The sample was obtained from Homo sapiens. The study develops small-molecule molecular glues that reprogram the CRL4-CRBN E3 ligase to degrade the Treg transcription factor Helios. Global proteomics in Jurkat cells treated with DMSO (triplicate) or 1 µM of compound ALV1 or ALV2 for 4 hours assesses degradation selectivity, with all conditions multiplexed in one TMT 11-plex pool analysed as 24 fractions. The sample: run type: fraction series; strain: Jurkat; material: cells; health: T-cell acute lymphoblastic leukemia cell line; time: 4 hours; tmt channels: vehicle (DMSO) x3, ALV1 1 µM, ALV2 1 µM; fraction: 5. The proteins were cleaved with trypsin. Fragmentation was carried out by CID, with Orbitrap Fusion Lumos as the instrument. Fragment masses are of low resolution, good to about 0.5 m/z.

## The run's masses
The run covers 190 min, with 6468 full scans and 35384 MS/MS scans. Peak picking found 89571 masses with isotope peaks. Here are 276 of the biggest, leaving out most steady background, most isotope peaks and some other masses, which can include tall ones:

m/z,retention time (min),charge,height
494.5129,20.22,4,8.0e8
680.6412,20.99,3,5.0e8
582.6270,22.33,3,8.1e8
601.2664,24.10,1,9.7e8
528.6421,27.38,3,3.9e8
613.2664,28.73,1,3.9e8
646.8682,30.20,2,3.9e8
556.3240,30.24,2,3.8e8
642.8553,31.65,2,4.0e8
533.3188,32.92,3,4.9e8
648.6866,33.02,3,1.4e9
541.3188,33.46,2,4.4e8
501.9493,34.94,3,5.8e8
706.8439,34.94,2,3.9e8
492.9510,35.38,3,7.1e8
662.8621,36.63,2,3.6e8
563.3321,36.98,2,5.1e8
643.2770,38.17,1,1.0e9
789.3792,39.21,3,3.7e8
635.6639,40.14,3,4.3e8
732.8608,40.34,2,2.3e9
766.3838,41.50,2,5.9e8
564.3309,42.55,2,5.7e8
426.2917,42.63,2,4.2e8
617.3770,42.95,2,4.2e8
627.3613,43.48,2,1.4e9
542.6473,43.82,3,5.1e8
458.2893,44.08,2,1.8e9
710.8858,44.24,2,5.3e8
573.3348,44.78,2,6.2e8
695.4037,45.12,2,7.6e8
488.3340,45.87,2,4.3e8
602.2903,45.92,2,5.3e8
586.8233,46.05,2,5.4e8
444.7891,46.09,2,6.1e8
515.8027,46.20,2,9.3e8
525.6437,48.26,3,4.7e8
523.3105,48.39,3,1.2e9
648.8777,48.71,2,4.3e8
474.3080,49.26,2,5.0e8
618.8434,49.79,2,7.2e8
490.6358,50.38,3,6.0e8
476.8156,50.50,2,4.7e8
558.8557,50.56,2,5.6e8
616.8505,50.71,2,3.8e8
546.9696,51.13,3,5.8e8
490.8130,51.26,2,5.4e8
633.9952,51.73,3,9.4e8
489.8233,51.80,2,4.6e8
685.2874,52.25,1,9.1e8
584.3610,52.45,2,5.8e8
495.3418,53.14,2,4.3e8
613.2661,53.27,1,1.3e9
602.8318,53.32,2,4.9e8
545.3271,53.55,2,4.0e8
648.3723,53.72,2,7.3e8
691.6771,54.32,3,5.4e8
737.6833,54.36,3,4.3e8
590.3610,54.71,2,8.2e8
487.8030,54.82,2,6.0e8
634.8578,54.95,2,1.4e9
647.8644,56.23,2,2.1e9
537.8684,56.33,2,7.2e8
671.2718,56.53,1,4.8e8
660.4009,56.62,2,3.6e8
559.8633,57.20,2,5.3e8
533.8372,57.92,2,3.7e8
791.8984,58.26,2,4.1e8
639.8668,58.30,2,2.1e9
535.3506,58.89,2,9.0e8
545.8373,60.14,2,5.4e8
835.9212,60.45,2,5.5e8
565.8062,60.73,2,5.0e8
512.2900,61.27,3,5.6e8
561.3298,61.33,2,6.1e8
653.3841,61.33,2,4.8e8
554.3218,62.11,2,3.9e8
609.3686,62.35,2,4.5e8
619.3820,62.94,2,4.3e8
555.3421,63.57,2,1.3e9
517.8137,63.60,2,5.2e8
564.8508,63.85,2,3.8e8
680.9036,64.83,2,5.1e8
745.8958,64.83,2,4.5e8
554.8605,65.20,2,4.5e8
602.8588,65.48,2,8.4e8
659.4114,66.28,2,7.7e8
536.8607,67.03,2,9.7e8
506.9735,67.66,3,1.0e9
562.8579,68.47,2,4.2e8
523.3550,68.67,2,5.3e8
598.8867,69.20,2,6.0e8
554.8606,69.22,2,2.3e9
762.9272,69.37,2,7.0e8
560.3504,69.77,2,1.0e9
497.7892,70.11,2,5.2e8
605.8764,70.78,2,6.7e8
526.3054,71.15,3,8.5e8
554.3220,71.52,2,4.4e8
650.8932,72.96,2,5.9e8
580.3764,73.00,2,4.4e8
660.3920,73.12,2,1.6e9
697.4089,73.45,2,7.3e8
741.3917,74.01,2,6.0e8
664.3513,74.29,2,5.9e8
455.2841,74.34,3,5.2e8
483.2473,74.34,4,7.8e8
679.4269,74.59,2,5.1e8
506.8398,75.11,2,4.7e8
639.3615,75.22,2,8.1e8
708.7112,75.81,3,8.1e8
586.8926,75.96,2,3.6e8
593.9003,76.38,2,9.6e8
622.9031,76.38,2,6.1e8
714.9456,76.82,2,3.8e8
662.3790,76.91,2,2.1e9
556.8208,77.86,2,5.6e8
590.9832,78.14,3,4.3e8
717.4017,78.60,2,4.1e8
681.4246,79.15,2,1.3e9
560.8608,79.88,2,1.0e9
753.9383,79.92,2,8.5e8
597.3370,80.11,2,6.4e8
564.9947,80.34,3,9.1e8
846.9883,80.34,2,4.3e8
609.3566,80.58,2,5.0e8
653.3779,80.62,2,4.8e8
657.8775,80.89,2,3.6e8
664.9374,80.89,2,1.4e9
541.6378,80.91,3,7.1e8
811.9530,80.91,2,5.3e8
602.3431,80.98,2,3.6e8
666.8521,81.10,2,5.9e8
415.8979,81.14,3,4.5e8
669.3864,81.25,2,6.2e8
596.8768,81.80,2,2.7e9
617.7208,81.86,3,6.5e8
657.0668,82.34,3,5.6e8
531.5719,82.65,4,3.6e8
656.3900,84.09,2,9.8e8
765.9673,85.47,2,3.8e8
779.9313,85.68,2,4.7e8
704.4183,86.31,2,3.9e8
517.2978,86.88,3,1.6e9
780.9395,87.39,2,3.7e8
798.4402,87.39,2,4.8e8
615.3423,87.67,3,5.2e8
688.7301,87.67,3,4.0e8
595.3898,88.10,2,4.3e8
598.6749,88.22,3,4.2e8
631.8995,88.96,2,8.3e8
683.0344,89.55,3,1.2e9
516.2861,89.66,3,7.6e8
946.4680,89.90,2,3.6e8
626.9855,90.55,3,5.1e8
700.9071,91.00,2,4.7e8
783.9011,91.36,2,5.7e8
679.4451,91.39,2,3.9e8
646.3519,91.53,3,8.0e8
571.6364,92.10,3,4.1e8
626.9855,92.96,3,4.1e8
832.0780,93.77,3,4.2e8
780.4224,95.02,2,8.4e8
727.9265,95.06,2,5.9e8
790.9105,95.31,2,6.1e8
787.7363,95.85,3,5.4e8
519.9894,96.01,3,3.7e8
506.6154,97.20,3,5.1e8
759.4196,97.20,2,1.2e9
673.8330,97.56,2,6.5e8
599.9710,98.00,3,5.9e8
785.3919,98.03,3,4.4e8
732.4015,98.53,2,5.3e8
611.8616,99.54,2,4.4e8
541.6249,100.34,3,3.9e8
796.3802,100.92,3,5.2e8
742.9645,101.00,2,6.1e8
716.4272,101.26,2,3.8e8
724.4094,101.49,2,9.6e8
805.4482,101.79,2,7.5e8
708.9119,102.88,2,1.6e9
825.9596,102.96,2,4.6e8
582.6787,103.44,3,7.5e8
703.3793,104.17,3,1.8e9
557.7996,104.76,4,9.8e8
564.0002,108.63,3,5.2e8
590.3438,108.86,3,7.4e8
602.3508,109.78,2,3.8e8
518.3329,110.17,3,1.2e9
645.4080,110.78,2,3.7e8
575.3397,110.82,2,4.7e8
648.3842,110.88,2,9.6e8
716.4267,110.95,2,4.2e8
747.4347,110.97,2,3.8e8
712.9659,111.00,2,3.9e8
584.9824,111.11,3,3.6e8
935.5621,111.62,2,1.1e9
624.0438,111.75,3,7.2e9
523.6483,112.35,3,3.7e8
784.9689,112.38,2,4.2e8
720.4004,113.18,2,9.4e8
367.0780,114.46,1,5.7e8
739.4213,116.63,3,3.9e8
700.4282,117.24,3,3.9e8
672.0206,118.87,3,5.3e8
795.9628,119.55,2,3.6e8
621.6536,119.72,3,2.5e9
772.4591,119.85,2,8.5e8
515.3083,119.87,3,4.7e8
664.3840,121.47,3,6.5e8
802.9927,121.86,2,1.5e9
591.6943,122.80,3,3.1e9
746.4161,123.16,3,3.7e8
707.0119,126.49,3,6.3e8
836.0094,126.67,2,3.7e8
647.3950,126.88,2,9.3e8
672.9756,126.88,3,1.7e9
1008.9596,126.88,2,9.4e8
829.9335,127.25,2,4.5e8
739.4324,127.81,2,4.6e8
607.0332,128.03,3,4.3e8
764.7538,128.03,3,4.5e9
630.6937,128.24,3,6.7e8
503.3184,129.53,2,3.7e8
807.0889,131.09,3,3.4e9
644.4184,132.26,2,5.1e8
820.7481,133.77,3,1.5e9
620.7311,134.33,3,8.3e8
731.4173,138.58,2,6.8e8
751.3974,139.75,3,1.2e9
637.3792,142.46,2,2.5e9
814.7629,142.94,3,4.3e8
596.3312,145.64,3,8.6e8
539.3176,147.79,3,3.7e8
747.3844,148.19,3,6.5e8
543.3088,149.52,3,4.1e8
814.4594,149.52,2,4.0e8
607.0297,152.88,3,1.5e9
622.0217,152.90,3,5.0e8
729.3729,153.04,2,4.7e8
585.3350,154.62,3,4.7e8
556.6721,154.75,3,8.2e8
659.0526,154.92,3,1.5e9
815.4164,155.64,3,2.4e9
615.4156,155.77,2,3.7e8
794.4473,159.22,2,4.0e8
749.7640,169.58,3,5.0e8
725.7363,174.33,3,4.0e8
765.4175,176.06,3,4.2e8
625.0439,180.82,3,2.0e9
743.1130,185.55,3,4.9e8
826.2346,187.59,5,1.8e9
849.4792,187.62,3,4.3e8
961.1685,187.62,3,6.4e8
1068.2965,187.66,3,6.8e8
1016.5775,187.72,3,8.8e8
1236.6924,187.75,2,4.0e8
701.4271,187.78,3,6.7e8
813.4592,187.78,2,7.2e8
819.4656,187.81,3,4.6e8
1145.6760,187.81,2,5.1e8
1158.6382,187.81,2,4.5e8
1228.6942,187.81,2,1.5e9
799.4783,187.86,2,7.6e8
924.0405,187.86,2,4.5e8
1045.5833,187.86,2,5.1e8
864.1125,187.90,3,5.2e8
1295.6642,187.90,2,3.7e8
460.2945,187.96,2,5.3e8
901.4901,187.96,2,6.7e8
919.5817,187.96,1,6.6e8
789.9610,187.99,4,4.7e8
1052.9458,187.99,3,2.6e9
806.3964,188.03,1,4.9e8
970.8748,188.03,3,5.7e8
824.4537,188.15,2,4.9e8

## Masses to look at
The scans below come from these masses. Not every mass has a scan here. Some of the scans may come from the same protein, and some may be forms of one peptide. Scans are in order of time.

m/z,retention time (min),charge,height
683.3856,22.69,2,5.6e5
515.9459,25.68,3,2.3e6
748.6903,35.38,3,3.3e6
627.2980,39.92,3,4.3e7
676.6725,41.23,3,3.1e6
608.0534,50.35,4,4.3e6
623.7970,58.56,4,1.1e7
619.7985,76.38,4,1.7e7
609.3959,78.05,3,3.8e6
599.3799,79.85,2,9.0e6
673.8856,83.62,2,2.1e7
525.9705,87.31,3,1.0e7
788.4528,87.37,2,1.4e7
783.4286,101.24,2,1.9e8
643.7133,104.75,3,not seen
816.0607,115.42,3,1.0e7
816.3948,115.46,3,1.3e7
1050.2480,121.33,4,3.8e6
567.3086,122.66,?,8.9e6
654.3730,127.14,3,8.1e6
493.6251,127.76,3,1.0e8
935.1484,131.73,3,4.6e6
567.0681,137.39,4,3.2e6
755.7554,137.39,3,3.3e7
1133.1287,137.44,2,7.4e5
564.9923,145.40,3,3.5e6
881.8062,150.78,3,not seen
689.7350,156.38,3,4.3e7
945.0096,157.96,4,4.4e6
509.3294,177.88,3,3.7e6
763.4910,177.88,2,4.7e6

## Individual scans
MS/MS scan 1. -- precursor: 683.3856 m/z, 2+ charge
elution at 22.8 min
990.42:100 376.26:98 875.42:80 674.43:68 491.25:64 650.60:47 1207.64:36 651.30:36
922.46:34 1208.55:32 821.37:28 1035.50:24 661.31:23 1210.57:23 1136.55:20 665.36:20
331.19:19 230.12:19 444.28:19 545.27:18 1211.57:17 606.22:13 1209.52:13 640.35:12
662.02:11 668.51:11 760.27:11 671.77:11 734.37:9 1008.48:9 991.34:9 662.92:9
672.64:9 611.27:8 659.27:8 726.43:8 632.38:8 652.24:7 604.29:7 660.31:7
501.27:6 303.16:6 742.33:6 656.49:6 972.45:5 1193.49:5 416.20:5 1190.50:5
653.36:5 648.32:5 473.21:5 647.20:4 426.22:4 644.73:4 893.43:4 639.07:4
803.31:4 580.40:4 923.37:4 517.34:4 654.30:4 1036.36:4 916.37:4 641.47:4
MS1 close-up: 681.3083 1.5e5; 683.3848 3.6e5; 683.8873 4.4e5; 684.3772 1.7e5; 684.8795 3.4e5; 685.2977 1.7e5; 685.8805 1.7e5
Annotated peaks: 303.16 [a1]; 331.19 [b1]; 376.26 [y1]; 416.20 [a2]; 426.22 [b2-H2O]; 444.28 [b2]; 473.21 [y2-H2O]; 491.25 [y2]; 517.34 [a3]; 545.27 [b3]; 604.29 [a4]; 606.22 [y3]; 632.38 [b4]; 674.43 [p-H2O++]; 734.37 [y4]; 742.33 [b5-H2O]; 760.27 [b5]; 803.31 [y5-H2O]; 821.37 [y5]; 875.42 [b6]; 922.46 [y6]; 923.37 [y6 isotope]; 972.45 [b7-H2O]; 990.42 [b7]; 991.34 [b7 isotope]; 1035.50 [y7]; 1036.36 [y7 isotope]
Peptide: [+229.1629]-TLTSQDDK[+229.1629] (confidence 99%)

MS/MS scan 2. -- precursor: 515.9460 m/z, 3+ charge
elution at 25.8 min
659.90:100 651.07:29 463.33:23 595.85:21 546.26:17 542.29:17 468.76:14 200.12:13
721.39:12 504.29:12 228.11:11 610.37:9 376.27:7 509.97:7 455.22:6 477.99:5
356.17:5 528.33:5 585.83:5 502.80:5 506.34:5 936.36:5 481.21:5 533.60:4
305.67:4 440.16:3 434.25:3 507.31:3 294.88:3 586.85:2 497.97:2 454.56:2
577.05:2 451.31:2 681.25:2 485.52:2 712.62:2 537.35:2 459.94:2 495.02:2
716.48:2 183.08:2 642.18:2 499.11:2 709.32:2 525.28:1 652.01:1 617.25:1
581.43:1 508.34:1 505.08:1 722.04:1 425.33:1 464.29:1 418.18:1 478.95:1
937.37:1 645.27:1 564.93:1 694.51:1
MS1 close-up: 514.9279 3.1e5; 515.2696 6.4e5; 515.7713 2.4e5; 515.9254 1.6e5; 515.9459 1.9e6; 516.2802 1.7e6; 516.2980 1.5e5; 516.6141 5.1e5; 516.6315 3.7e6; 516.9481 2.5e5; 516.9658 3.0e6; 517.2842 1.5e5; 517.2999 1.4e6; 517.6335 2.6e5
Annotated peaks: 200.12 [a2]; 228.11 [b2]; 305.67 [y3++]; 356.17 [b3]; 376.27 [y1]; 434.25 [y5++]; 455.22 [b4]; 463.33 [y2]; 464.29 [y2 isotope]; 468.76 [b8++]; 502.80 [y6++]; 509.97 [p-H2O+++]; 542.29 [b5 or b9++]; 546.26 [y7++]; 585.83 [b10++]; 595.85 [y8++]; 610.37 [y3]; 651.07 [y9-H2O++]; 659.90 [y9++]; 721.39 [y4-H2O]; 936.36 [b8]; 937.37 [b8 isotope]
Peptide: NIQVSHQEFSK[+229.1629] (confidence 99%)

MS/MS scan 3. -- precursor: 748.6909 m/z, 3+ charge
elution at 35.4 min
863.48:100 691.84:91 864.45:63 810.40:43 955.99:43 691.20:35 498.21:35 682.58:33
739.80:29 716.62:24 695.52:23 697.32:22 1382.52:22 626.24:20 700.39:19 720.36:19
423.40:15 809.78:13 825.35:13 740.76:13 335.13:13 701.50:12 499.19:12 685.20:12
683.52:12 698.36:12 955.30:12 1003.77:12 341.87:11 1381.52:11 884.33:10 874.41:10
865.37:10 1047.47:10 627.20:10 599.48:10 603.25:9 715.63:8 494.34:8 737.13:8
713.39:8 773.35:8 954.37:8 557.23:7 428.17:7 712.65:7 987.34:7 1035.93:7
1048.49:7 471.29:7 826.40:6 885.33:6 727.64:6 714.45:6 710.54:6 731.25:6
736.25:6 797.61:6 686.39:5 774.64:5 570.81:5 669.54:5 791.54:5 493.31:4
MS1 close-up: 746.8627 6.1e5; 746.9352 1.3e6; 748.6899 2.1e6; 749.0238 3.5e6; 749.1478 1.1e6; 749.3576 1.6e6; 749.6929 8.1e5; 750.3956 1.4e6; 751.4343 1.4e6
Annotated peaks: 335.13 [y2]; 471.29 [b2]; 498.21 [y3]; 499.19 [y3 isotope]; 570.81 [y9++]; 599.48 [y10++ or b3]; 626.24 [y4]; 627.20 [y4 isotope]; 691.20 [y12++]; 697.32 [y5]; 698.36 [y5 isotope]; 700.39 [b4]; 710.54 [b11++]; 774.64 [b12++]; 810.40 [b13++]; 825.35 [y6]; 826.40 [y6 isotope]; 863.48 [b5]; 864.45 [b5 isotope]; 874.41 [b14++]; 954.37 [y7]; 955.30 [b15++]; 1035.93 [b16++]; 1047.47 [b7]; 1048.49 [b7 isotope]; 1381.52 [y12]
Peptide: [+229.1629]-IQQTYPSGGEEQAQYC[+57.0215]R (confidence 99%)

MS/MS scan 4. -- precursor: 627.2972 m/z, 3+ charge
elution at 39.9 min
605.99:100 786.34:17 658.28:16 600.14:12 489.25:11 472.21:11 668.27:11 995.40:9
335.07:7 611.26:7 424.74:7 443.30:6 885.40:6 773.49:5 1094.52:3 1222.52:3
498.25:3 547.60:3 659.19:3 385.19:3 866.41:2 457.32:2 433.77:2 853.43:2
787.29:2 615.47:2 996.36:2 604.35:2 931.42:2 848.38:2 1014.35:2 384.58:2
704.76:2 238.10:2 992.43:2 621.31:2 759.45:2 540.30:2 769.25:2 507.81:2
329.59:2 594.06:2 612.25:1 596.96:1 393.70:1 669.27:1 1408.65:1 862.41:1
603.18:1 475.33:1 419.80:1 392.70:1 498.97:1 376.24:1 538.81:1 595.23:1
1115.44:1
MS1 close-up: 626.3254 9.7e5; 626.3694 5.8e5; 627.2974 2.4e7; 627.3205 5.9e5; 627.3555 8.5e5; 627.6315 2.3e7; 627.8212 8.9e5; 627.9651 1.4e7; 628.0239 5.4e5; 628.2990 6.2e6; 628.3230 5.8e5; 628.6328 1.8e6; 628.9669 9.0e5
Annotated peaks: 335.07 [y2]; 424.74 [b6-H2O++]; 433.77 [b6++]; 443.30 [y6++]; 472.21 [y3]; 489.25 [b7-H2O++]; 498.25 [b7++]; 611.26 [b3]; 612.25 [b3 isotope]; 658.28 [y4]; 659.19 [y4 isotope]; 668.27 [b4]; 669.27 [b4 isotope]; 773.49 [b11++]; 786.34 [y5]; 787.29 [y5 isotope]; 848.38 [b6-H2O]; 853.43 [b12++]; 866.41 [b6]; 885.40 [y6]; 995.40 [b7]; 996.36 [b7 isotope]; 1094.52 [b8]; 1115.44 [y8]; 1222.52 [b9]; 1408.65 [b10]
Peptide: [+229.1629]-M[+15.9949]YAGPTEVQWHC[+57.0215]R (confidence 99%)

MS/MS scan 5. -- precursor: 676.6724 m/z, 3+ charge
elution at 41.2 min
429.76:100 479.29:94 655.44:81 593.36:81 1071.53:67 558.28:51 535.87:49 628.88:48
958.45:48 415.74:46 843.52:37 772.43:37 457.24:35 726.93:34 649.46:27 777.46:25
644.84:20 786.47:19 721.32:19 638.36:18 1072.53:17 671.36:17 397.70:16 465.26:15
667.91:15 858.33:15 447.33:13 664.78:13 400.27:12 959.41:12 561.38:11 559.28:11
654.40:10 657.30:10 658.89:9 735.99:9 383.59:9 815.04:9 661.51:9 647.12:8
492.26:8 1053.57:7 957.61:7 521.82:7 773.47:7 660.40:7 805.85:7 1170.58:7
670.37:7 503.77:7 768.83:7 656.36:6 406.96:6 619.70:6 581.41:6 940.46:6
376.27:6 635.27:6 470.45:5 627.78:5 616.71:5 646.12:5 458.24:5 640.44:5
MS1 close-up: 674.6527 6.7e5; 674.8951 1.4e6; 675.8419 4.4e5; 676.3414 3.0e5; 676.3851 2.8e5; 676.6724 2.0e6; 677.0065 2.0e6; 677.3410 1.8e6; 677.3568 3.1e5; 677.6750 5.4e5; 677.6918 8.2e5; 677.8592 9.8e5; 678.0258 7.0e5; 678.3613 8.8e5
Annotated peaks: 400.27 [y4]; 429.76 [b5++]; 457.24 [y5]; 458.24 [y5 isotope]; 479.29 [b6++]; 492.26 [b2]; 535.87 [b7++]; 558.28 [y6]; 559.28 [y6 isotope]; 593.36 [b8++]; 628.88 [b9++]; 654.40 [y13++ or y7-NH3]; 671.36 [y7]; 721.32 [b4]; 726.93 [b11-H2O++]; 735.99 [b11++]; 768.83 [y15++]; 772.43 [y8]; 773.47 [y8 isotope]; 777.46 [b12-H2O++]; 786.47 [b12++]; 805.85 [b13-H2O++]; 815.04 [b13++]; 843.52 [b14++ or y9]; 858.33 [b5]; 958.45 [y10]; 959.41 [y10 isotope]; 1071.53 [y11]; 1072.53 [y11 isotope]; 1170.58 [y12]
Peptide: [+229.1629]-M[+15.9949]DNDHVIDATLTGGPAR (confidence 99%)

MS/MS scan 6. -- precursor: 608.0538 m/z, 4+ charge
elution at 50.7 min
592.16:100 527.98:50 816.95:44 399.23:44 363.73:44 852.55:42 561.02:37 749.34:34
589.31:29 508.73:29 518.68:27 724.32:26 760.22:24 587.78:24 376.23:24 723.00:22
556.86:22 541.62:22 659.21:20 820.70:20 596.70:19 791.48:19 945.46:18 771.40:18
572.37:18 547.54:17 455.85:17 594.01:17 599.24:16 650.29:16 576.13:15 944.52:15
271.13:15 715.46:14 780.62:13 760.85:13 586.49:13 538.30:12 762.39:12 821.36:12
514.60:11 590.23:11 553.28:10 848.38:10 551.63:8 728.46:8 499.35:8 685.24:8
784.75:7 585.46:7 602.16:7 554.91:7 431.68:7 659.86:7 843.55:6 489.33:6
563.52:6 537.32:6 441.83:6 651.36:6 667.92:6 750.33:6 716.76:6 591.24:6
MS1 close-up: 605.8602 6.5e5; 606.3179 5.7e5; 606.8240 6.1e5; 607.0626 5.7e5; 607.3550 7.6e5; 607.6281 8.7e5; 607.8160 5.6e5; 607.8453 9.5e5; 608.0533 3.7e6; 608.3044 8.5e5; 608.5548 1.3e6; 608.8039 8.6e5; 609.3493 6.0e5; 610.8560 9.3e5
Annotated peaks: 363.73 [b4++]; 399.23 [b5++]; 455.85 [b6++]; 499.35 [b7++]; 527.98 [b12+++]; 537.32 [y4]; 556.86 [b8++]; 561.02 [b13+++]; 589.31 [b3]; 590.23 [b3 isotope]; 650.29 [y5]; 651.36 [y5 isotope]; 659.21 [y11++]; 716.76 [y12++]; 723.00 [b11++]; 749.34 [y6]; 750.33 [y6 isotope]; 760.22 [y13++]; 791.48 [b12++]; 816.95 [y14++]; 843.55 [y15-H2O++]; 848.38 [y7]; 852.55 [y15++]
Peptide: [+229.1629]-PVYHALSDC[+57.0215]GDHVVIM[+15.9949]NTR (confidence 99%)

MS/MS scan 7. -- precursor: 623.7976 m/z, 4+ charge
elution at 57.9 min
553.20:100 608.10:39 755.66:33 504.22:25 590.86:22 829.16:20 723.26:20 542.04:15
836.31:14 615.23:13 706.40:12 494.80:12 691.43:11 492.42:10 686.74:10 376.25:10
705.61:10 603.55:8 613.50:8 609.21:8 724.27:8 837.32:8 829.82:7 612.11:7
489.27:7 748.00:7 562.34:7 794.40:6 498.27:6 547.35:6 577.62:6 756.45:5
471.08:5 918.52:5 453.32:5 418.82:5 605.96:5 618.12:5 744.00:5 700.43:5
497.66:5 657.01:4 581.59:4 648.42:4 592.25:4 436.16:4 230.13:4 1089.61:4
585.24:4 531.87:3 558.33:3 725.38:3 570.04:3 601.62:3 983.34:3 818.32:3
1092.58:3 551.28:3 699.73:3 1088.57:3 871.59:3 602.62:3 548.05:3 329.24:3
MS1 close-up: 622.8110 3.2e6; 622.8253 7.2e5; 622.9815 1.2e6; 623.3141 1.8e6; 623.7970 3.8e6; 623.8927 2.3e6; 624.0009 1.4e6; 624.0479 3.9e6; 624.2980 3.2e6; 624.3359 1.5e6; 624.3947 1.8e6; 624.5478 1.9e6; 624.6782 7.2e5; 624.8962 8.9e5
Annotated peaks: 376.25 [b5++]; 436.16 [y3]; 504.22 [b12+++]; 542.04 [y9++]; 551.28 [y4]; 553.20 [b13+++]; 590.86 [b14+++]; 608.10 [y5]; 609.21 [y5 isotope]; 705.61 [b11++]; 723.26 [y6]; 724.27 [y6 isotope]; 755.66 [b12++]; 818.32 [y7-H2O]; 829.16 [b13++]; 836.31 [y7]; 837.32 [y7 isotope]; 983.34 [y8]
Peptide: [+229.1629]-GFPYGHLHASNVM[+15.9949]LDGDTC[+57.0215]R (confidence 99%)

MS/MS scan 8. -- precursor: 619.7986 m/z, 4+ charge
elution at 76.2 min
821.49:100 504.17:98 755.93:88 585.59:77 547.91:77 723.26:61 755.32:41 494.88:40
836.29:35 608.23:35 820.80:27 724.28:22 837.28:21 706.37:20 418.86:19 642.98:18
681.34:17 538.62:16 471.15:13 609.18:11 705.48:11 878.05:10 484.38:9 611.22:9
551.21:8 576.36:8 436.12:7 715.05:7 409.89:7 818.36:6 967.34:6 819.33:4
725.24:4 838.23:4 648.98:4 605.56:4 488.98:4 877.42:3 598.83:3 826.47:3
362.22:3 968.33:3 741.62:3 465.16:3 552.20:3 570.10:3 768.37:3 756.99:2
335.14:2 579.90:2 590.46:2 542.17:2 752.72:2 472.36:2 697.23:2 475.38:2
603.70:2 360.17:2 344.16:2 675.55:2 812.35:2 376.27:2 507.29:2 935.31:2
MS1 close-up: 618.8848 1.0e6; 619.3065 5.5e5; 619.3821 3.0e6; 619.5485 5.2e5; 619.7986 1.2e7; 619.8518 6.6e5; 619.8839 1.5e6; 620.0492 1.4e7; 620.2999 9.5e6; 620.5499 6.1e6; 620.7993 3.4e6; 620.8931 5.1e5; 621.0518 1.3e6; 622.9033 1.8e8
Compared with scan 7, this peptide measures about 16.00 Da lighter. The peaks in common include that scan's b12++, b12+++, y3, y4, y5, y6 and y7. Shifted by that mass, divided by the ion's charge: scan 7's b13++ to 820.80, b13+++ to 547.91, b14+++ to 585.59, y8 to 967.34.
Annotated peaks: 335.14 [y2]; 418.86 [y7++]; 436.12 [y3]; 471.15 [b11+++]; 484.38 [y8++]; 504.17 [b12+++]; 547.91 [b13+++]; 551.21 [y4]; 552.20 [y4 isotope]; 585.59 [b14+++]; 608.23 [y5]; 609.18 [y5 isotope]; 642.98 [b16+++]; 648.98 [b10++]; 681.34 [b17+++]; 723.26 [y6]; 724.28 [y6 isotope]; 755.32 [b12++]; 818.36 [y7-H2O]; 820.80 [b13++]; 836.29 [y7]; 837.28 [y7 isotope]; 877.42 [b14++]; 967.34 [y8]; 968.33 [y8 isotope]
Peptide: [+229.1629]-GFPYGHLHASNVMLDGDTC[+57.0215]R (confidence 99%)

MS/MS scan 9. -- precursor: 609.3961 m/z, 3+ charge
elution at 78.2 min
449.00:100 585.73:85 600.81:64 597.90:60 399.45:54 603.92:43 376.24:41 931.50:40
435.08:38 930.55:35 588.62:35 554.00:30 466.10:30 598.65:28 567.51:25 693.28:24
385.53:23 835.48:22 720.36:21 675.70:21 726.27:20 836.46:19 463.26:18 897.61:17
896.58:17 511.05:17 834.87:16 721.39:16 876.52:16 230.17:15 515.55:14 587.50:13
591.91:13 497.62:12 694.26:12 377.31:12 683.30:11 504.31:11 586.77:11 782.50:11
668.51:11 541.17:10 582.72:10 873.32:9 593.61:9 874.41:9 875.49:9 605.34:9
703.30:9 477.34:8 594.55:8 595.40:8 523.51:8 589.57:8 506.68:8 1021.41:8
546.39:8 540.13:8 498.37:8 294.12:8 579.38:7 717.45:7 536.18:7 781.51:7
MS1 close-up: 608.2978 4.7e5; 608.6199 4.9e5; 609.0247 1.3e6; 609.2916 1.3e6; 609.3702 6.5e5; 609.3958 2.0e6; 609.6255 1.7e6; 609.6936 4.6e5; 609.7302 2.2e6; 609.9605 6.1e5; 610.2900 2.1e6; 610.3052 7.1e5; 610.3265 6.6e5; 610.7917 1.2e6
Annotated peaks: 376.24 [y1]; 377.31 [y1 isotope]; 399.45 [b3++]; 449.00 [b4++]; 466.10 [y6++]; 497.62 [b5++]; 504.31 [y2]; 515.55 [y7++]; 554.00 [b6++]; 587.50 [b1]; 605.34 [y3]; 703.30 [y4-NH3]; 720.36 [y4]; 726.27 [b9++]; 896.58 [b4]; 930.55 [y6]
Peptide: [+229.1629]-K[+229.1629]PIVPLDTQK[+229.1629] (confidence 99%)

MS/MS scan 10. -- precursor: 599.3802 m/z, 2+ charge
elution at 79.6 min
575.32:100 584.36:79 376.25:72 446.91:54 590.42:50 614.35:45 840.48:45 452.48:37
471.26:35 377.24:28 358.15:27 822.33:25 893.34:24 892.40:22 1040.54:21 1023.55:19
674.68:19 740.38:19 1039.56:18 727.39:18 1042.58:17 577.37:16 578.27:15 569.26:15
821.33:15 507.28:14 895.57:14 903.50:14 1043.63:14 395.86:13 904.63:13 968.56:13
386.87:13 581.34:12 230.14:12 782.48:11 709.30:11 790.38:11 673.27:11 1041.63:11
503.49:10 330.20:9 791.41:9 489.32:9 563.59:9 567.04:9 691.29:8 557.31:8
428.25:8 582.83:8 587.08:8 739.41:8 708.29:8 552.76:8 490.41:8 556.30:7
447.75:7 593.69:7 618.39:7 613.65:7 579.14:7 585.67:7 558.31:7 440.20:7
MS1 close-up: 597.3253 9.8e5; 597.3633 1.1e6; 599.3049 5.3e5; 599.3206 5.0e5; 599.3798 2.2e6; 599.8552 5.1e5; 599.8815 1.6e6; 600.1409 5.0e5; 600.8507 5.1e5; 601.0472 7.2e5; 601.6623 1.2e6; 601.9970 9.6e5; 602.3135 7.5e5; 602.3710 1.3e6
Annotated peaks: 330.20 [a1]; 358.15 [b1]; 471.26 [b2]; 556.30 [a3]; 584.36 [b3]; 590.42 [p-H2O++]; 614.35 [y5]; 727.39 [y6]; 782.48 [b5]; 840.48 [y7]; 895.57 [b6]; 1023.55 [b7]
Peptide: [+229.1629]-QLIPTLQR (confidence 98%)

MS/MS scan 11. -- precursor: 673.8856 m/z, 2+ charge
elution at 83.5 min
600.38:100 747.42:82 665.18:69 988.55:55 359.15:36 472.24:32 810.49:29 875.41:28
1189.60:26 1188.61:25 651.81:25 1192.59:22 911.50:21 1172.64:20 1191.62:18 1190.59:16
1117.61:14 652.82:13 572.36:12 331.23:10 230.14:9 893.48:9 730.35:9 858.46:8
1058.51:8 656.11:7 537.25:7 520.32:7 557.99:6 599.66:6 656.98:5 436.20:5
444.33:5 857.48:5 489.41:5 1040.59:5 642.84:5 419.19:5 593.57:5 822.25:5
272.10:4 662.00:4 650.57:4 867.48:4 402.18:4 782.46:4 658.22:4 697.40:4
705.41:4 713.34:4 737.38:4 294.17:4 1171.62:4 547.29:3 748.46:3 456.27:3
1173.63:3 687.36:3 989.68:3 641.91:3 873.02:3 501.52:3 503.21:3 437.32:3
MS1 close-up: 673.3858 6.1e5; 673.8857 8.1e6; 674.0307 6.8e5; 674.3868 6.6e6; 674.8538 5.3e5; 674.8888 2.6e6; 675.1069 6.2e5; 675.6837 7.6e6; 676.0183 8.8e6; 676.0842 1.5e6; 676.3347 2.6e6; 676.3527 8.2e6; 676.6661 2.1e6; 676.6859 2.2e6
Annotated peaks: 272.10 [y2-NH3]; 331.23 [a1]; 359.15 [b1]; 419.19 [y3-NH3]; 436.20 [y3]; 444.33 [a2]; 472.24 [b2]; 520.32 [y4-NH3]; 537.25 [y4]; 572.36 [a3]; 600.38 [b3]; 665.18 [p-H2O++]; 697.40 [b4]; 730.35 [y6-NH3]; 747.42 [y6]; 748.46 [y6 isotope]; 782.46 [a5]; 810.49 [b5]; 857.48 [y7-H2O]; 858.46 [y7-NH3]; 875.41 [y7]; 893.48 [b6-H2O]; 911.50 [b6]; 988.55 [y8]; 989.68 [y8 isotope]; 1040.59 [b7-H2O]; 1058.51 [b7]; 1172.64 [b8]; 1173.63 [b8 isotope]
Peptide: [+229.1629]-ELQPLTFNR (confidence 99%)

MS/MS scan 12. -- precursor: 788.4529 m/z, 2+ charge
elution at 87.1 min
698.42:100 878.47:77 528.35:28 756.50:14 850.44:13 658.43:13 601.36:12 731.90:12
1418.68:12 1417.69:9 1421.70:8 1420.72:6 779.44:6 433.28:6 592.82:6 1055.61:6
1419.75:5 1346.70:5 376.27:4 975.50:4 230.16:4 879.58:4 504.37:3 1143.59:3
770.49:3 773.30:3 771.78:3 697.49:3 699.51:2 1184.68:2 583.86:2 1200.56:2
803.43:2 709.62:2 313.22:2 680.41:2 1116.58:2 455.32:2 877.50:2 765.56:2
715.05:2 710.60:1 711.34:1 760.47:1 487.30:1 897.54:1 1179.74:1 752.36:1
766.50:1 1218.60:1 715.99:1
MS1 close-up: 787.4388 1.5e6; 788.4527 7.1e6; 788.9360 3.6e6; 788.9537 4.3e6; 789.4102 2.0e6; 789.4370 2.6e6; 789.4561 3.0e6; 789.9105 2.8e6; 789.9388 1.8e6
Annotated peaks: 376.27 [y1]; 433.28 [y2]; 504.37 [y3]; 528.35 [y6++]; 583.86 [y7-H2O++]; 592.82 [y7++]; 601.36 [y4]; 658.43 [y8++]; 698.42 [y5]; 699.51 [y5 isotope]; 731.90 [y9++]; 779.44 [p-H2O++]; 850.44 [a5]; 878.47 [b5]; 879.58 [b5 isotope]; 975.50 [b6]; 1143.59 [b8]; 1184.68 [y7]; 1200.56 [b9]
Peptide: [+42.0106]-AFMEK[+229.1629]PPAGK[+229.1629] (confidence 99%)

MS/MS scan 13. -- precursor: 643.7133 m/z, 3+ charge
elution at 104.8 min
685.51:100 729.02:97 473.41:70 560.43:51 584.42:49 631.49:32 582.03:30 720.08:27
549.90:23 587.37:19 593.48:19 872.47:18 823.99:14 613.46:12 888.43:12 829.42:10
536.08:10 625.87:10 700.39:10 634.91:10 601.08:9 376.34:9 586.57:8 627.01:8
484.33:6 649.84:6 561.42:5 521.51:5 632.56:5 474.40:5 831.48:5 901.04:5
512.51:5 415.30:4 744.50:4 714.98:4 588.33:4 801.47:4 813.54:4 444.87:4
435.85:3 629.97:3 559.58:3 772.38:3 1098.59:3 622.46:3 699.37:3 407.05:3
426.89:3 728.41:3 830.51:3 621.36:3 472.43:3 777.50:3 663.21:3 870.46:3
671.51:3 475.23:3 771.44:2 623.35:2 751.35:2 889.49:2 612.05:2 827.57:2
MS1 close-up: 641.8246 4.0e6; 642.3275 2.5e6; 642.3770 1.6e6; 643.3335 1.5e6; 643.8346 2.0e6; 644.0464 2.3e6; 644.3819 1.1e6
Annotated peaks: 376.34 [y1]; 473.41 [y2]; 474.40 [y2 isotope]; 521.51 [y8++]; 549.90 [b8++]; 560.43 [y3]; 561.42 [y3 isotope]; 584.42 [b9-H2O++]; 587.37 [b3]; 588.33 [b3 isotope]; 593.48 [b9++]; 613.46 [y4-H2O]; 631.49 [y4]; 632.56 [y4 isotope]; 685.51 [b11++]; 700.39 [b4 or y12++]; 720.08 [b12-H2O++]; 729.02 [b12++]; 744.50 [y5]; 777.50 [b13++]; 801.47 [b5]; 813.54 [y6-H2O]; 831.48 [y6]; 888.43 [b6]; 889.49 [b6 isotope]; 1098.59 [b8]
Peptide: [+229.1629]-HYGITSPISLASPK[+229.1629] (confidence 99%)

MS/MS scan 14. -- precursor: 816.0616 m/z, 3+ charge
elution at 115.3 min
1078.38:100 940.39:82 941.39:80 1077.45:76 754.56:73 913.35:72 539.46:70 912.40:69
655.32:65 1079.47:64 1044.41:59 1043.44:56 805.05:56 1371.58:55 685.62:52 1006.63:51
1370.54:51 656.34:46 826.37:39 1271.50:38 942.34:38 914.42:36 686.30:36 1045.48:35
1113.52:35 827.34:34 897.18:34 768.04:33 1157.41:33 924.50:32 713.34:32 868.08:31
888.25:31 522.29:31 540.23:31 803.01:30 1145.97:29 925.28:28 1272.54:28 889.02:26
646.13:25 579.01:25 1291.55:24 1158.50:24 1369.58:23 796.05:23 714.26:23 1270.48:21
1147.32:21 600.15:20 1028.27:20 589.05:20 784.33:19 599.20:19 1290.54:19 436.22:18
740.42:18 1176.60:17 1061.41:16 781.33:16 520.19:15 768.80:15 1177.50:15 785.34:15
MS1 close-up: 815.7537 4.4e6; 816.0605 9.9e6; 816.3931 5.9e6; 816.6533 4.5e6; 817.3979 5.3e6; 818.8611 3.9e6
Annotated peaks: 436.22 [y4]; 522.29 [b2-H2O or b6++]; 539.46 [y9++]; 589.05 [y10++]; 599.20 [y5]; 646.13 [y11++]; 655.32 [b3]; 685.62 [b9++ or y17+++]; 713.34 [y6]; 768.04 [y13++]; 826.37 [y7]; 912.40 [b5]; 924.50 [b13++]; 940.39 [y8]; 1043.44 [b6]; 1077.45 [y9]; 1176.60 [y10]; 1177.50 [y10 isotope]; 1270.48 [b8]; 1290.54 [y11]; 1369.58 [b9]
Peptide: [+229.1629]-YFDQEMLNVHNLNYSSSR (confidence 99%)

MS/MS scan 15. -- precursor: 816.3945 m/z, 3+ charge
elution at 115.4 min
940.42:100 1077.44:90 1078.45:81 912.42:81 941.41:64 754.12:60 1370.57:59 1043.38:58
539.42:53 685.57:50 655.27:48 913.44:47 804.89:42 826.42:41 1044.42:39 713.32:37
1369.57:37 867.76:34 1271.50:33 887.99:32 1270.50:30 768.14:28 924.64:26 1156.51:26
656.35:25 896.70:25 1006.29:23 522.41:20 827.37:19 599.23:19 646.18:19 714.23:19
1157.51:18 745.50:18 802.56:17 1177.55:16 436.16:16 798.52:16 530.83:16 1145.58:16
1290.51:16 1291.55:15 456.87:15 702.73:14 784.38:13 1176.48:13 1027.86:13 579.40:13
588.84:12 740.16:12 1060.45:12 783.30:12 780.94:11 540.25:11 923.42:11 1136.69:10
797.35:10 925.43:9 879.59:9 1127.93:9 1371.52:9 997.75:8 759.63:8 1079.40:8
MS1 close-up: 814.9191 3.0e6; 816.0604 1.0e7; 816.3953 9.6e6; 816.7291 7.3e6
Annotated peaks: 436.16 [y4]; 539.42 [y9++]; 588.84 [y10++]; 599.23 [y5]; 655.27 [b3]; 656.35 [b3 isotope]; 685.57 [b9++ or y17+++]; 713.32 [y6]; 714.23 [y6 isotope]; 754.12 [b10++]; 768.14 [y13++]; 783.30 [b4]; 826.42 [y7]; 827.37 [y7 isotope]; 867.76 [b12++]; 896.70 [y15++]; 912.42 [b5]; 913.44 [b5 isotope]; 923.42 [y8-NH3]; 924.64 [b13++]; 940.42 [y8]; 941.41 [y8 isotope]; 1006.29 [b14++]; 1043.38 [b6]; 1044.42 [b6 isotope]; 1060.45 [y9-NH3]; 1077.44 [y9]; 1136.69 [b17++]; 1156.51 [b7]; 1157.51 [b7 isotope]; 1176.48 [y10]; 1270.50 [b8]; 1290.51 [y11]; 1291.55 [y11 isotope]; 1369.57 [b9]
Peptide: [+229.1629]-YFDQEMLNVHNLNYSSSR as its M+1 isotope (confidence 95%)

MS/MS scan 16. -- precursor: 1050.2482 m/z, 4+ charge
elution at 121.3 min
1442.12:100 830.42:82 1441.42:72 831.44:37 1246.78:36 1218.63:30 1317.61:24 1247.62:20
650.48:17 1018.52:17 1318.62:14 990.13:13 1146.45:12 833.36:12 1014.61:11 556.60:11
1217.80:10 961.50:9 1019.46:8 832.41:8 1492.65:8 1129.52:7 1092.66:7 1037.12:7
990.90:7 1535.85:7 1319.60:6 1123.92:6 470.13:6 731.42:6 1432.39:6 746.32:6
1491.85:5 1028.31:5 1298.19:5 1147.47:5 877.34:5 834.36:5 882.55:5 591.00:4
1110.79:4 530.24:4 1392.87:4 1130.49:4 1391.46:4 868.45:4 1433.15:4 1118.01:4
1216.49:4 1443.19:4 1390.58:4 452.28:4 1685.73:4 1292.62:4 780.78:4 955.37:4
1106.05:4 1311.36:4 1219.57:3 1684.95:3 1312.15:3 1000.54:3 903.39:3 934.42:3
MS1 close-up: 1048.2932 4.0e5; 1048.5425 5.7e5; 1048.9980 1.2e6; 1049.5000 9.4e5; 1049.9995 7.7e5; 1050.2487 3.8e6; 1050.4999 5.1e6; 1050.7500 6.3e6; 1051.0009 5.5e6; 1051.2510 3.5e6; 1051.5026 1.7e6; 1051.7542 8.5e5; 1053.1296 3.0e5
Annotated peaks: 530.24 [y4]; 731.42 [b5]; 746.32 [y6]; 780.78 [y16++]; 830.42 [b6]; 831.44 [b6 isotope]; 833.36 [y7]; 834.36 [y7 isotope]; 961.50 [y8]; 990.13 [y20++]; 1018.52 [y9]; 1019.46 [y9 isotope]; 1146.45 [y10]; 1147.47 [y10 isotope]; 1216.49 [b10]; 1217.80 [y24++]; 1246.78 [y25++]; 1317.61 [b11]; 1318.62 [b11 isotope]; 1441.42 [y28++]; 1491.85 [y29++]; 1684.95 [y33++]
Peptide: [+229.1629]-SPPYGVPTTSTPYEGPTEEPFSSGGGGSVQGQSSEQLNR (confidence 90%)

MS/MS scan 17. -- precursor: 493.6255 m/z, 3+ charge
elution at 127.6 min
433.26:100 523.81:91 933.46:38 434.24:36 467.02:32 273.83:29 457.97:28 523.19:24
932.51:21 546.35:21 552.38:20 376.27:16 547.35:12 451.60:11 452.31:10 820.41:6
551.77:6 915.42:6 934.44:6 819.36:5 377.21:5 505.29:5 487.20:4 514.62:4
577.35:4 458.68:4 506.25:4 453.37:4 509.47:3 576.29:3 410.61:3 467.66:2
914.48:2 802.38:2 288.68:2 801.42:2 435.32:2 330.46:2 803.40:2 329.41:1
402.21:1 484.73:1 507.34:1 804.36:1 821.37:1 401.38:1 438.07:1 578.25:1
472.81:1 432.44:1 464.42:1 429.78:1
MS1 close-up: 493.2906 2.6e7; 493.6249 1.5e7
Annotated peaks: 273.83 [y3++]; 376.27 [y1]; 377.21 [b1]; 410.61 [b6++]; 433.26 [y2]; 434.24 [y2 isotope]; 451.60 [y7++]; 467.02 [b7++]; 523.81 [b8++]; 546.35 [y3]; 551.77 [y9++]; 577.35 [b3]; 578.25 [b3 isotope]; 802.38 [b6-H2O]; 820.41 [b6]; 821.37 [b6 isotope]; 933.46 [b7]; 934.44 [b7 isotope]
Peptide: [+229.1629]-M[+15.9949]VTDGAILGK[+229.1629] (confidence 99%)

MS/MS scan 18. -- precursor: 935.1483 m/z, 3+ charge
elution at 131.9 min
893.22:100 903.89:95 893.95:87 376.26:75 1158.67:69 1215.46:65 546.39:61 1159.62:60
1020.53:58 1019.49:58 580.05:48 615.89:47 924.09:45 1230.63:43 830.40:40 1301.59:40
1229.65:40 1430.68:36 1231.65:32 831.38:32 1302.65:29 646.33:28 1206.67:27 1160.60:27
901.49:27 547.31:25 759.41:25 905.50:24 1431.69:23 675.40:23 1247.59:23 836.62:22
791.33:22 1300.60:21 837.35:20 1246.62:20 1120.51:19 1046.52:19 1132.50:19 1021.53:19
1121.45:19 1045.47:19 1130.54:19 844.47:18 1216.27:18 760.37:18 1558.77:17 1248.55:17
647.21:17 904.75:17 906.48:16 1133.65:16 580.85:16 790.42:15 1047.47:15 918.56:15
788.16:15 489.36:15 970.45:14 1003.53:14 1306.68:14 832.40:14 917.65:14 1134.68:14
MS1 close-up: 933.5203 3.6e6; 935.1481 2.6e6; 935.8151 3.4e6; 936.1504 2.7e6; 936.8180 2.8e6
Annotated peaks: 376.26 [y1]; 489.36 [y2]; 546.39 [y3]; 646.33 [b4]; 675.40 [y4]; 759.41 [b5]; 788.16 [y12++]; 790.42 [y5]; 830.40 [b6]; 836.62 [b14++]; 893.22 [b15++]; 1019.49 [y7]; 1045.47 [b8]; 1120.51 [b19-H2O++]; 1132.50 [y8]; 1133.65 [y8 isotope]; 1229.65 [b10]; 1230.63 [y21++]; 1246.62 [y9]; 1300.60 [b11]
Peptide: [+229.1629]-NC[+57.0215]AALASQIAAEQNLDNDEGLK[+229.1629] (confidence 99%)

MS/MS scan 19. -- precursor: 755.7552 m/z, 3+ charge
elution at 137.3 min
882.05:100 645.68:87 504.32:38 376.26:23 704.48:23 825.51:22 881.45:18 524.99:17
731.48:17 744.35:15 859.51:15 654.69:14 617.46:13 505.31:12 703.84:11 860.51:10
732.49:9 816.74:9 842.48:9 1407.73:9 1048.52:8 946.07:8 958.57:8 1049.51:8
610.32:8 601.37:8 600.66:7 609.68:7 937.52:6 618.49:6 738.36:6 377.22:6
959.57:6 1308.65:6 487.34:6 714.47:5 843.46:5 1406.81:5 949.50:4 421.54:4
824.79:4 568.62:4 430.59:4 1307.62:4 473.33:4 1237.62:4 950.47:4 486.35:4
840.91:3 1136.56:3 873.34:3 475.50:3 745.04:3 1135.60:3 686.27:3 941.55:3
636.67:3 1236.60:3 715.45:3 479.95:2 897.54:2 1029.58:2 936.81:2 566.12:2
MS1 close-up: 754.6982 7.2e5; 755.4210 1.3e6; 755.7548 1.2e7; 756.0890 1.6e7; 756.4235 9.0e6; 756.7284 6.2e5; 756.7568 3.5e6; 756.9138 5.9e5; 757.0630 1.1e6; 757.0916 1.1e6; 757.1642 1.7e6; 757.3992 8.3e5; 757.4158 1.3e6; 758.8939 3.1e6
Annotated peaks: 376.26 [y1]; 377.22 [y1 isotope]; 479.95 [y6++]; 486.35 [y2-H2O]; 487.34 [y2-NH3]; 504.32 [y2]; 505.31 [y2 isotope]; 524.99 [b7++]; 617.46 [y3]; 618.49 [y3 isotope]; 645.68 [b10-H2O++]; 654.69 [b10++]; 703.84 [b11++]; 714.47 [y4-NH3]; 715.45 [y4-NH3 isotope]; 731.48 [y4]; 732.49 [y4 isotope]; 842.48 [y5-NH3]; 843.46 [y5-NH3 isotope]; 859.51 [y5]; 860.51 [y5 isotope]; 881.45 [b14++]; 941.55 [y6-NH3]; 949.50 [b6]; 958.57 [y6]; 959.57 [y6 isotope]; 1029.58 [y7]; 1048.52 [b7]; 1135.60 [b8]; 1236.60 [b9]; 1307.62 [b10]; 1406.81 [b11]
Peptide: [+229.1629]-ALQYEDVSTAVQNLQK[+229.1629] (confidence 99%)

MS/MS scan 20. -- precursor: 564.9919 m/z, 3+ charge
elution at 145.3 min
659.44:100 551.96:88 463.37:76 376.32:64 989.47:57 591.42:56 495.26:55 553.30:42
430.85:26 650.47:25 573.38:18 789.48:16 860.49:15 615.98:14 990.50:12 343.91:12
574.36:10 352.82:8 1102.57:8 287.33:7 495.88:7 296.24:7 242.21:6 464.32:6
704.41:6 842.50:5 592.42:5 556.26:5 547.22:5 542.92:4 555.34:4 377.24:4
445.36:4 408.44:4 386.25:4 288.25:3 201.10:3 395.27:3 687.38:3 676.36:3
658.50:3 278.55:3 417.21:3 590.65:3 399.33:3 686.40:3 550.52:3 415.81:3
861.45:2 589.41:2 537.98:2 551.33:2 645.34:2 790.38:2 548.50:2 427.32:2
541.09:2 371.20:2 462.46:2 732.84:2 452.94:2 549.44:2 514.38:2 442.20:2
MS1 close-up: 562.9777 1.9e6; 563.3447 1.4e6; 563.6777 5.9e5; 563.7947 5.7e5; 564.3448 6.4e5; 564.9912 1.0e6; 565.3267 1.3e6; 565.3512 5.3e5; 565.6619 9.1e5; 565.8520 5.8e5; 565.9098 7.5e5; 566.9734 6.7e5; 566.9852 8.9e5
Annotated peaks: 296.24 [y3++]; 343.91 [y4-H2O++]; 352.82 [y4++]; 376.32 [y1]; 377.24 [y1 isotope]; 386.25 [b5-H2O++]; 395.27 [b5++]; 417.21 [y5++]; 430.85 [b6++]; 445.36 [y2-H2O]; 452.94 [y6++]; 463.37 [y2]; 464.32 [y2 isotope]; 495.26 [b7++]; 551.96 [b8++]; 553.30 [y8++]; 573.38 [y3-H2O]; 589.41 [b3]; 591.42 [y3]; 592.42 [y3 isotope]; 615.98 [b9++]; 650.47 [b10-H2O++]; 659.44 [b10++]; 676.36 [b4]; 704.41 [y4]; 789.48 [b5]; 790.38 [b5 isotope]; 842.50 [b6-H2O]; 860.49 [b6]; 861.45 [b6 isotope]; 989.47 [b7]; 990.50 [b7 isotope]; 1102.57 [b8]
Peptide: [+229.1629]-IDMSLAELQSK[+229.1629] (confidence 99%)

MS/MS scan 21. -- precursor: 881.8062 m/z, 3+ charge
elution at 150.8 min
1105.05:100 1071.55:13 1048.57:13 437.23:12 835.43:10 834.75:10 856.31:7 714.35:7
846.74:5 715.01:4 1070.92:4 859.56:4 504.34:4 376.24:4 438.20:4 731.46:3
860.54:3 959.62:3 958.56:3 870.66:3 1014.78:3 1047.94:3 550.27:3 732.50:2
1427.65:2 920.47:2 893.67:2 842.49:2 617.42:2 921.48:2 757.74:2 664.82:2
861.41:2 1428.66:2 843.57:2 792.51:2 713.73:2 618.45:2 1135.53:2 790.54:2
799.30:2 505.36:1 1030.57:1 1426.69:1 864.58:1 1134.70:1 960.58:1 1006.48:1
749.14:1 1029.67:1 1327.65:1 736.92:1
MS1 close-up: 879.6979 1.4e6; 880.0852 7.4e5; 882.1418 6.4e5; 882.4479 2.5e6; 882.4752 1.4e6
Against scan 19, the neutral mass is about 378.15 Da heavier. The peaks in common include scan 19's y1, y2, y4, y5 and y6. Moved by the same mass: scan 19's b6 to 1327.65 (b10 here), b7 to 1426.69 (b11 here).
Annotated peaks: 376.24 [y1]; 504.34 [y2]; 505.36 [y2 isotope]; 731.46 [y4]; 834.75 [b14-H2O++]; 842.49 [y5-NH3]; 859.56 [y5]; 920.47 [b7]; 958.56 [y6]; 1327.65 [b10]; 1426.69 [b11]
Peptide: [+229.1629]-YAGSALQYEDVSTAVQNLQK[+229.1629] (confidence 90%)

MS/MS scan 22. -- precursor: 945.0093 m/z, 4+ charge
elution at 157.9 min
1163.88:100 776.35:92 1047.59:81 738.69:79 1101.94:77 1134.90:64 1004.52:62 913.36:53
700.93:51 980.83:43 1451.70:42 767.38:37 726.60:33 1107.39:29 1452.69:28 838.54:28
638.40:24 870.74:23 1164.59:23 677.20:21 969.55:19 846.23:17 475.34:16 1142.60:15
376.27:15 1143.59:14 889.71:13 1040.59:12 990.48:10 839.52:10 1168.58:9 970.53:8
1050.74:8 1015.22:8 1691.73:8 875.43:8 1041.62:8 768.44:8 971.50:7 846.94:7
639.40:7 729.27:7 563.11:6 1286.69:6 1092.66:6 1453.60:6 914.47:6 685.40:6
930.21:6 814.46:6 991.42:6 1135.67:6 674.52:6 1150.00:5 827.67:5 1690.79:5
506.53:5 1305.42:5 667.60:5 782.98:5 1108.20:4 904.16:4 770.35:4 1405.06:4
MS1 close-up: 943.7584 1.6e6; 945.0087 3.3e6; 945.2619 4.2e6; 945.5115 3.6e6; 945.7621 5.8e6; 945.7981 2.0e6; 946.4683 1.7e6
Against scan 1, the neutral mass is about 2411.25 Da heavier. Shared peaks include that scan's b6, b7 and y1.
Annotated peaks: 376.27 [y1]; 475.34 [y2]; 638.40 [y3]; 639.40 [y3 isotope]; 674.52 [b8++]; 677.20 [b14+++]; 700.93 [b15+++]; 726.60 [y12++]; 738.69 [b16+++]; 767.38 [y4]; 768.44 [y4 isotope]; 776.35 [b17+++]; 782.98 [y13++]; 838.54 [y5]; 870.74 [b20+++]; 875.43 [b6]; 889.71 [b21+++]; 913.36 [b22+++]; 969.55 [y6]; 970.53 [y6 isotope]; 980.83 [b24+++]; 990.48 [b7]; 991.42 [b7 isotope]; 1004.52 [b25+++]; 1015.22 [b14++]; 1040.59 [y7]; 1047.59 [b26+++]; 1050.74 [b15++]; 1101.94 [b27+++]; 1107.39 [b16++]; 1134.90 [b28+++]; 1163.88 [b17++]; 1168.58 [y9]; 1305.42 [b20++]; 1451.70 [y12]; 1452.69 [y12 isotope]
Peptide: [+229.1629]-TLTSQDDK[+229.1629]PLNYGHALLPGEGAAMAEYVK[+229.1629] (confidence 99%)

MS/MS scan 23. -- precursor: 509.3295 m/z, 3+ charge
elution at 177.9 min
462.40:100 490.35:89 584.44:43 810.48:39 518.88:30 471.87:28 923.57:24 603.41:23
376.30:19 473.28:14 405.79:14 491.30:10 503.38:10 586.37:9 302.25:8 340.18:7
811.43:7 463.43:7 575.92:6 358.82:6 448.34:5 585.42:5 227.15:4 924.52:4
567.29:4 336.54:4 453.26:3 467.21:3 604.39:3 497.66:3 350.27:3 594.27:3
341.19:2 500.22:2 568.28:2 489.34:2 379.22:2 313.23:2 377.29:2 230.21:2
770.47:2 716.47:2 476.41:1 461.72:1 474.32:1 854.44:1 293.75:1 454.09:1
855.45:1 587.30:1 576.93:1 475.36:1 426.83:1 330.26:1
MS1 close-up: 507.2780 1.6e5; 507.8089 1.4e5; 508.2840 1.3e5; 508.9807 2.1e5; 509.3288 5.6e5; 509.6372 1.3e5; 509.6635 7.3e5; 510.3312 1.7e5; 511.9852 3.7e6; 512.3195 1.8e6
Annotated peaks: 302.25 [y3++]; 358.82 [y4++]; 376.30 [y1]; 377.29 [y1 isotope]; 405.79 [b6++]; 462.40 [b7++]; 471.87 [y6++]; 473.28 [y2-NH3]; 474.32 [y2-NH3 isotope]; 490.35 [y2]; 491.30 [y2 isotope]; 503.38 [p-H2O+++]; 518.88 [b8++]; 575.92 [b9++]; 584.44 [b4]; 586.37 [y3-NH3]; 587.30 [y3-NH3 isotope]; 603.41 [y3]; 604.39 [y3 isotope]; 810.48 [b6]; 811.43 [b6 isotope]; 923.57 [b7]; 924.52 [b7 isotope]
Peptide: [+229.1629]-LAGIPELLNK[+229.1629] (confidence 99%)

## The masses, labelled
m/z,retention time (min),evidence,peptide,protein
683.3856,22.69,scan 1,[+229.1629]-TLTSQDDK[+229.1629],NKAP
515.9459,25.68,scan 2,NIQVSHQEFSK[+229.1629],PDCD6IP
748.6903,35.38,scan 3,[+229.1629]-IQQTYPSGGEEQAQYC[+57.0215]R,PDCD6IP
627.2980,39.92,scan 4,[+229.1629]-M[+15.9949]YAGPTEVQWHC[+57.0215]R,PAPSS1
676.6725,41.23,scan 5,[+229.1629]-M[+15.9949]DNDHVIDATLTGGPAR,KMT2C
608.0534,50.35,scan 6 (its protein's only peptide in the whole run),[+229.1629]-PVYHALSDC[+57.0215]GDHVVIM[+15.9949]NTR,MRPL13 (rests on one peptide)
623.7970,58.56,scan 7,[+229.1629]-GFPYGHLHASNVM[+15.9949]LDGDTC[+57.0215]R,PXK
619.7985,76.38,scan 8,[+229.1629]-GFPYGHLHASNVMLDGDTC[+57.0215]R,PXK
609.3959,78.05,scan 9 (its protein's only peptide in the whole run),[+229.1629]-K[+229.1629]PIVPLDTQK[+229.1629],CDC25C (rests on one peptide)
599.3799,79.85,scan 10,[+229.1629]-QLIPTLQR,KMT2C
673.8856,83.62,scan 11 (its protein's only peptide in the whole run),[+229.1629]-ELQPLTFNR,RMI1 (rests on one peptide)
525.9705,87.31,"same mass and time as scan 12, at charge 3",[+42.0106]-AFMEK[+229.1629]PPAGK[+229.1629],PXK
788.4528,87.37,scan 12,[+42.0106]-AFMEK[+229.1629]PPAGK[+229.1629],PXK
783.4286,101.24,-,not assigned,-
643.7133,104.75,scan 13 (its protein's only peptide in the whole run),[+229.1629]-HYGITSPISLASPK[+229.1629],PAPOLG (rests on one peptide)
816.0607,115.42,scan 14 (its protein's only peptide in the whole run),[+229.1629]-YFDQEMLNVHNLNYSSSR,ALG8 (rests on one peptide)
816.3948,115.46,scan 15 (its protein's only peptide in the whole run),[+229.1629]-YFDQEMLNVHNLNYSSSR as its M+1 isotope,ALG8 (rests on one peptide)
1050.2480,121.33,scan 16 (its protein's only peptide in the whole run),[+229.1629]-SPPYGVPTTSTPYEGPTEEPFSSGGGGSVQGQSSEQLNR,SLC25A46 (rests on one peptide)
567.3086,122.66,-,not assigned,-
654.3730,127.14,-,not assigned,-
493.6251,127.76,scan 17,[+229.1629]-M[+15.9949]VTDGAILGK[+229.1629],KMT2C
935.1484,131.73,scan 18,[+229.1629]-NC[+57.0215]AALASQIAAEQNLDNDEGLK[+229.1629],PDCD6IP
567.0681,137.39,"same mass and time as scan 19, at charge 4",[+229.1629]-ALQYEDVSTAVQNLQK[+229.1629],VTA1
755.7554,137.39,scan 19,[+229.1629]-ALQYEDVSTAVQNLQK[+229.1629],VTA1
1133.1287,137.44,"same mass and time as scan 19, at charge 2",[+229.1629]-ALQYEDVSTAVQNLQK[+229.1629],VTA1
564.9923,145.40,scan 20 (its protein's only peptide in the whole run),[+229.1629]-IDMSLAELQSK[+229.1629],BCLAF3 (rests on one peptide)
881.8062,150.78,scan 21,[+229.1629]-YAGSALQYEDVSTAVQNLQK[+229.1629],VTA1
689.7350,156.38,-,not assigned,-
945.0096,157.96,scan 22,[+229.1629]-TLTSQDDK[+229.1629]PLNYGHALLPGEGAAMAEYVK[+229.1629],NKAP
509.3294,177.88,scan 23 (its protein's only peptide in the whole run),[+229.1629]-LAGIPELLNK[+229.1629],ANKRD13D (rests on one peptide)
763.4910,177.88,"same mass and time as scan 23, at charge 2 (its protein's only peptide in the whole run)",[+229.1629]-LAGIPELLNK[+229.1629],ANKRD13D (rests on one peptide)

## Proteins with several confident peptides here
- Scans 1 and 22: 2 peptides of NF-kappa-B-activating protein (NKAP, Q8N5F7). These scans cover residues 298-326 of its 415 residues.
- Scans 2, 3 and 18: 3 peptides of Programmed cell death 6-interacting protein (PDCD6IP, Q8WUM4). These scans cover residues 25-41, 126-147 and 628-638 of its 868 residues.
- Scans 5, 10 and 17: 3 peptides of Histone-lysine N-methyltransferase 2C (KMT2C, Q8NEZ4). These scans cover residues 103-110, 1499-1508 and 4829-4845 of its 4911 residues.
- Scans 7, 8 and 12: 2 peptides of PX domain-containing protein kinase-like protein (PXK, Q7Z7A4). These scans cover residues 2-11 and 283-302 of its 578 residues.
- Scans 19 and 21: 2 peptides of Vacuolar protein sorting-associated protein VTA1 homolog (VTA1, Q9NP79). These scans cover residues 278-297 of its 307 residues.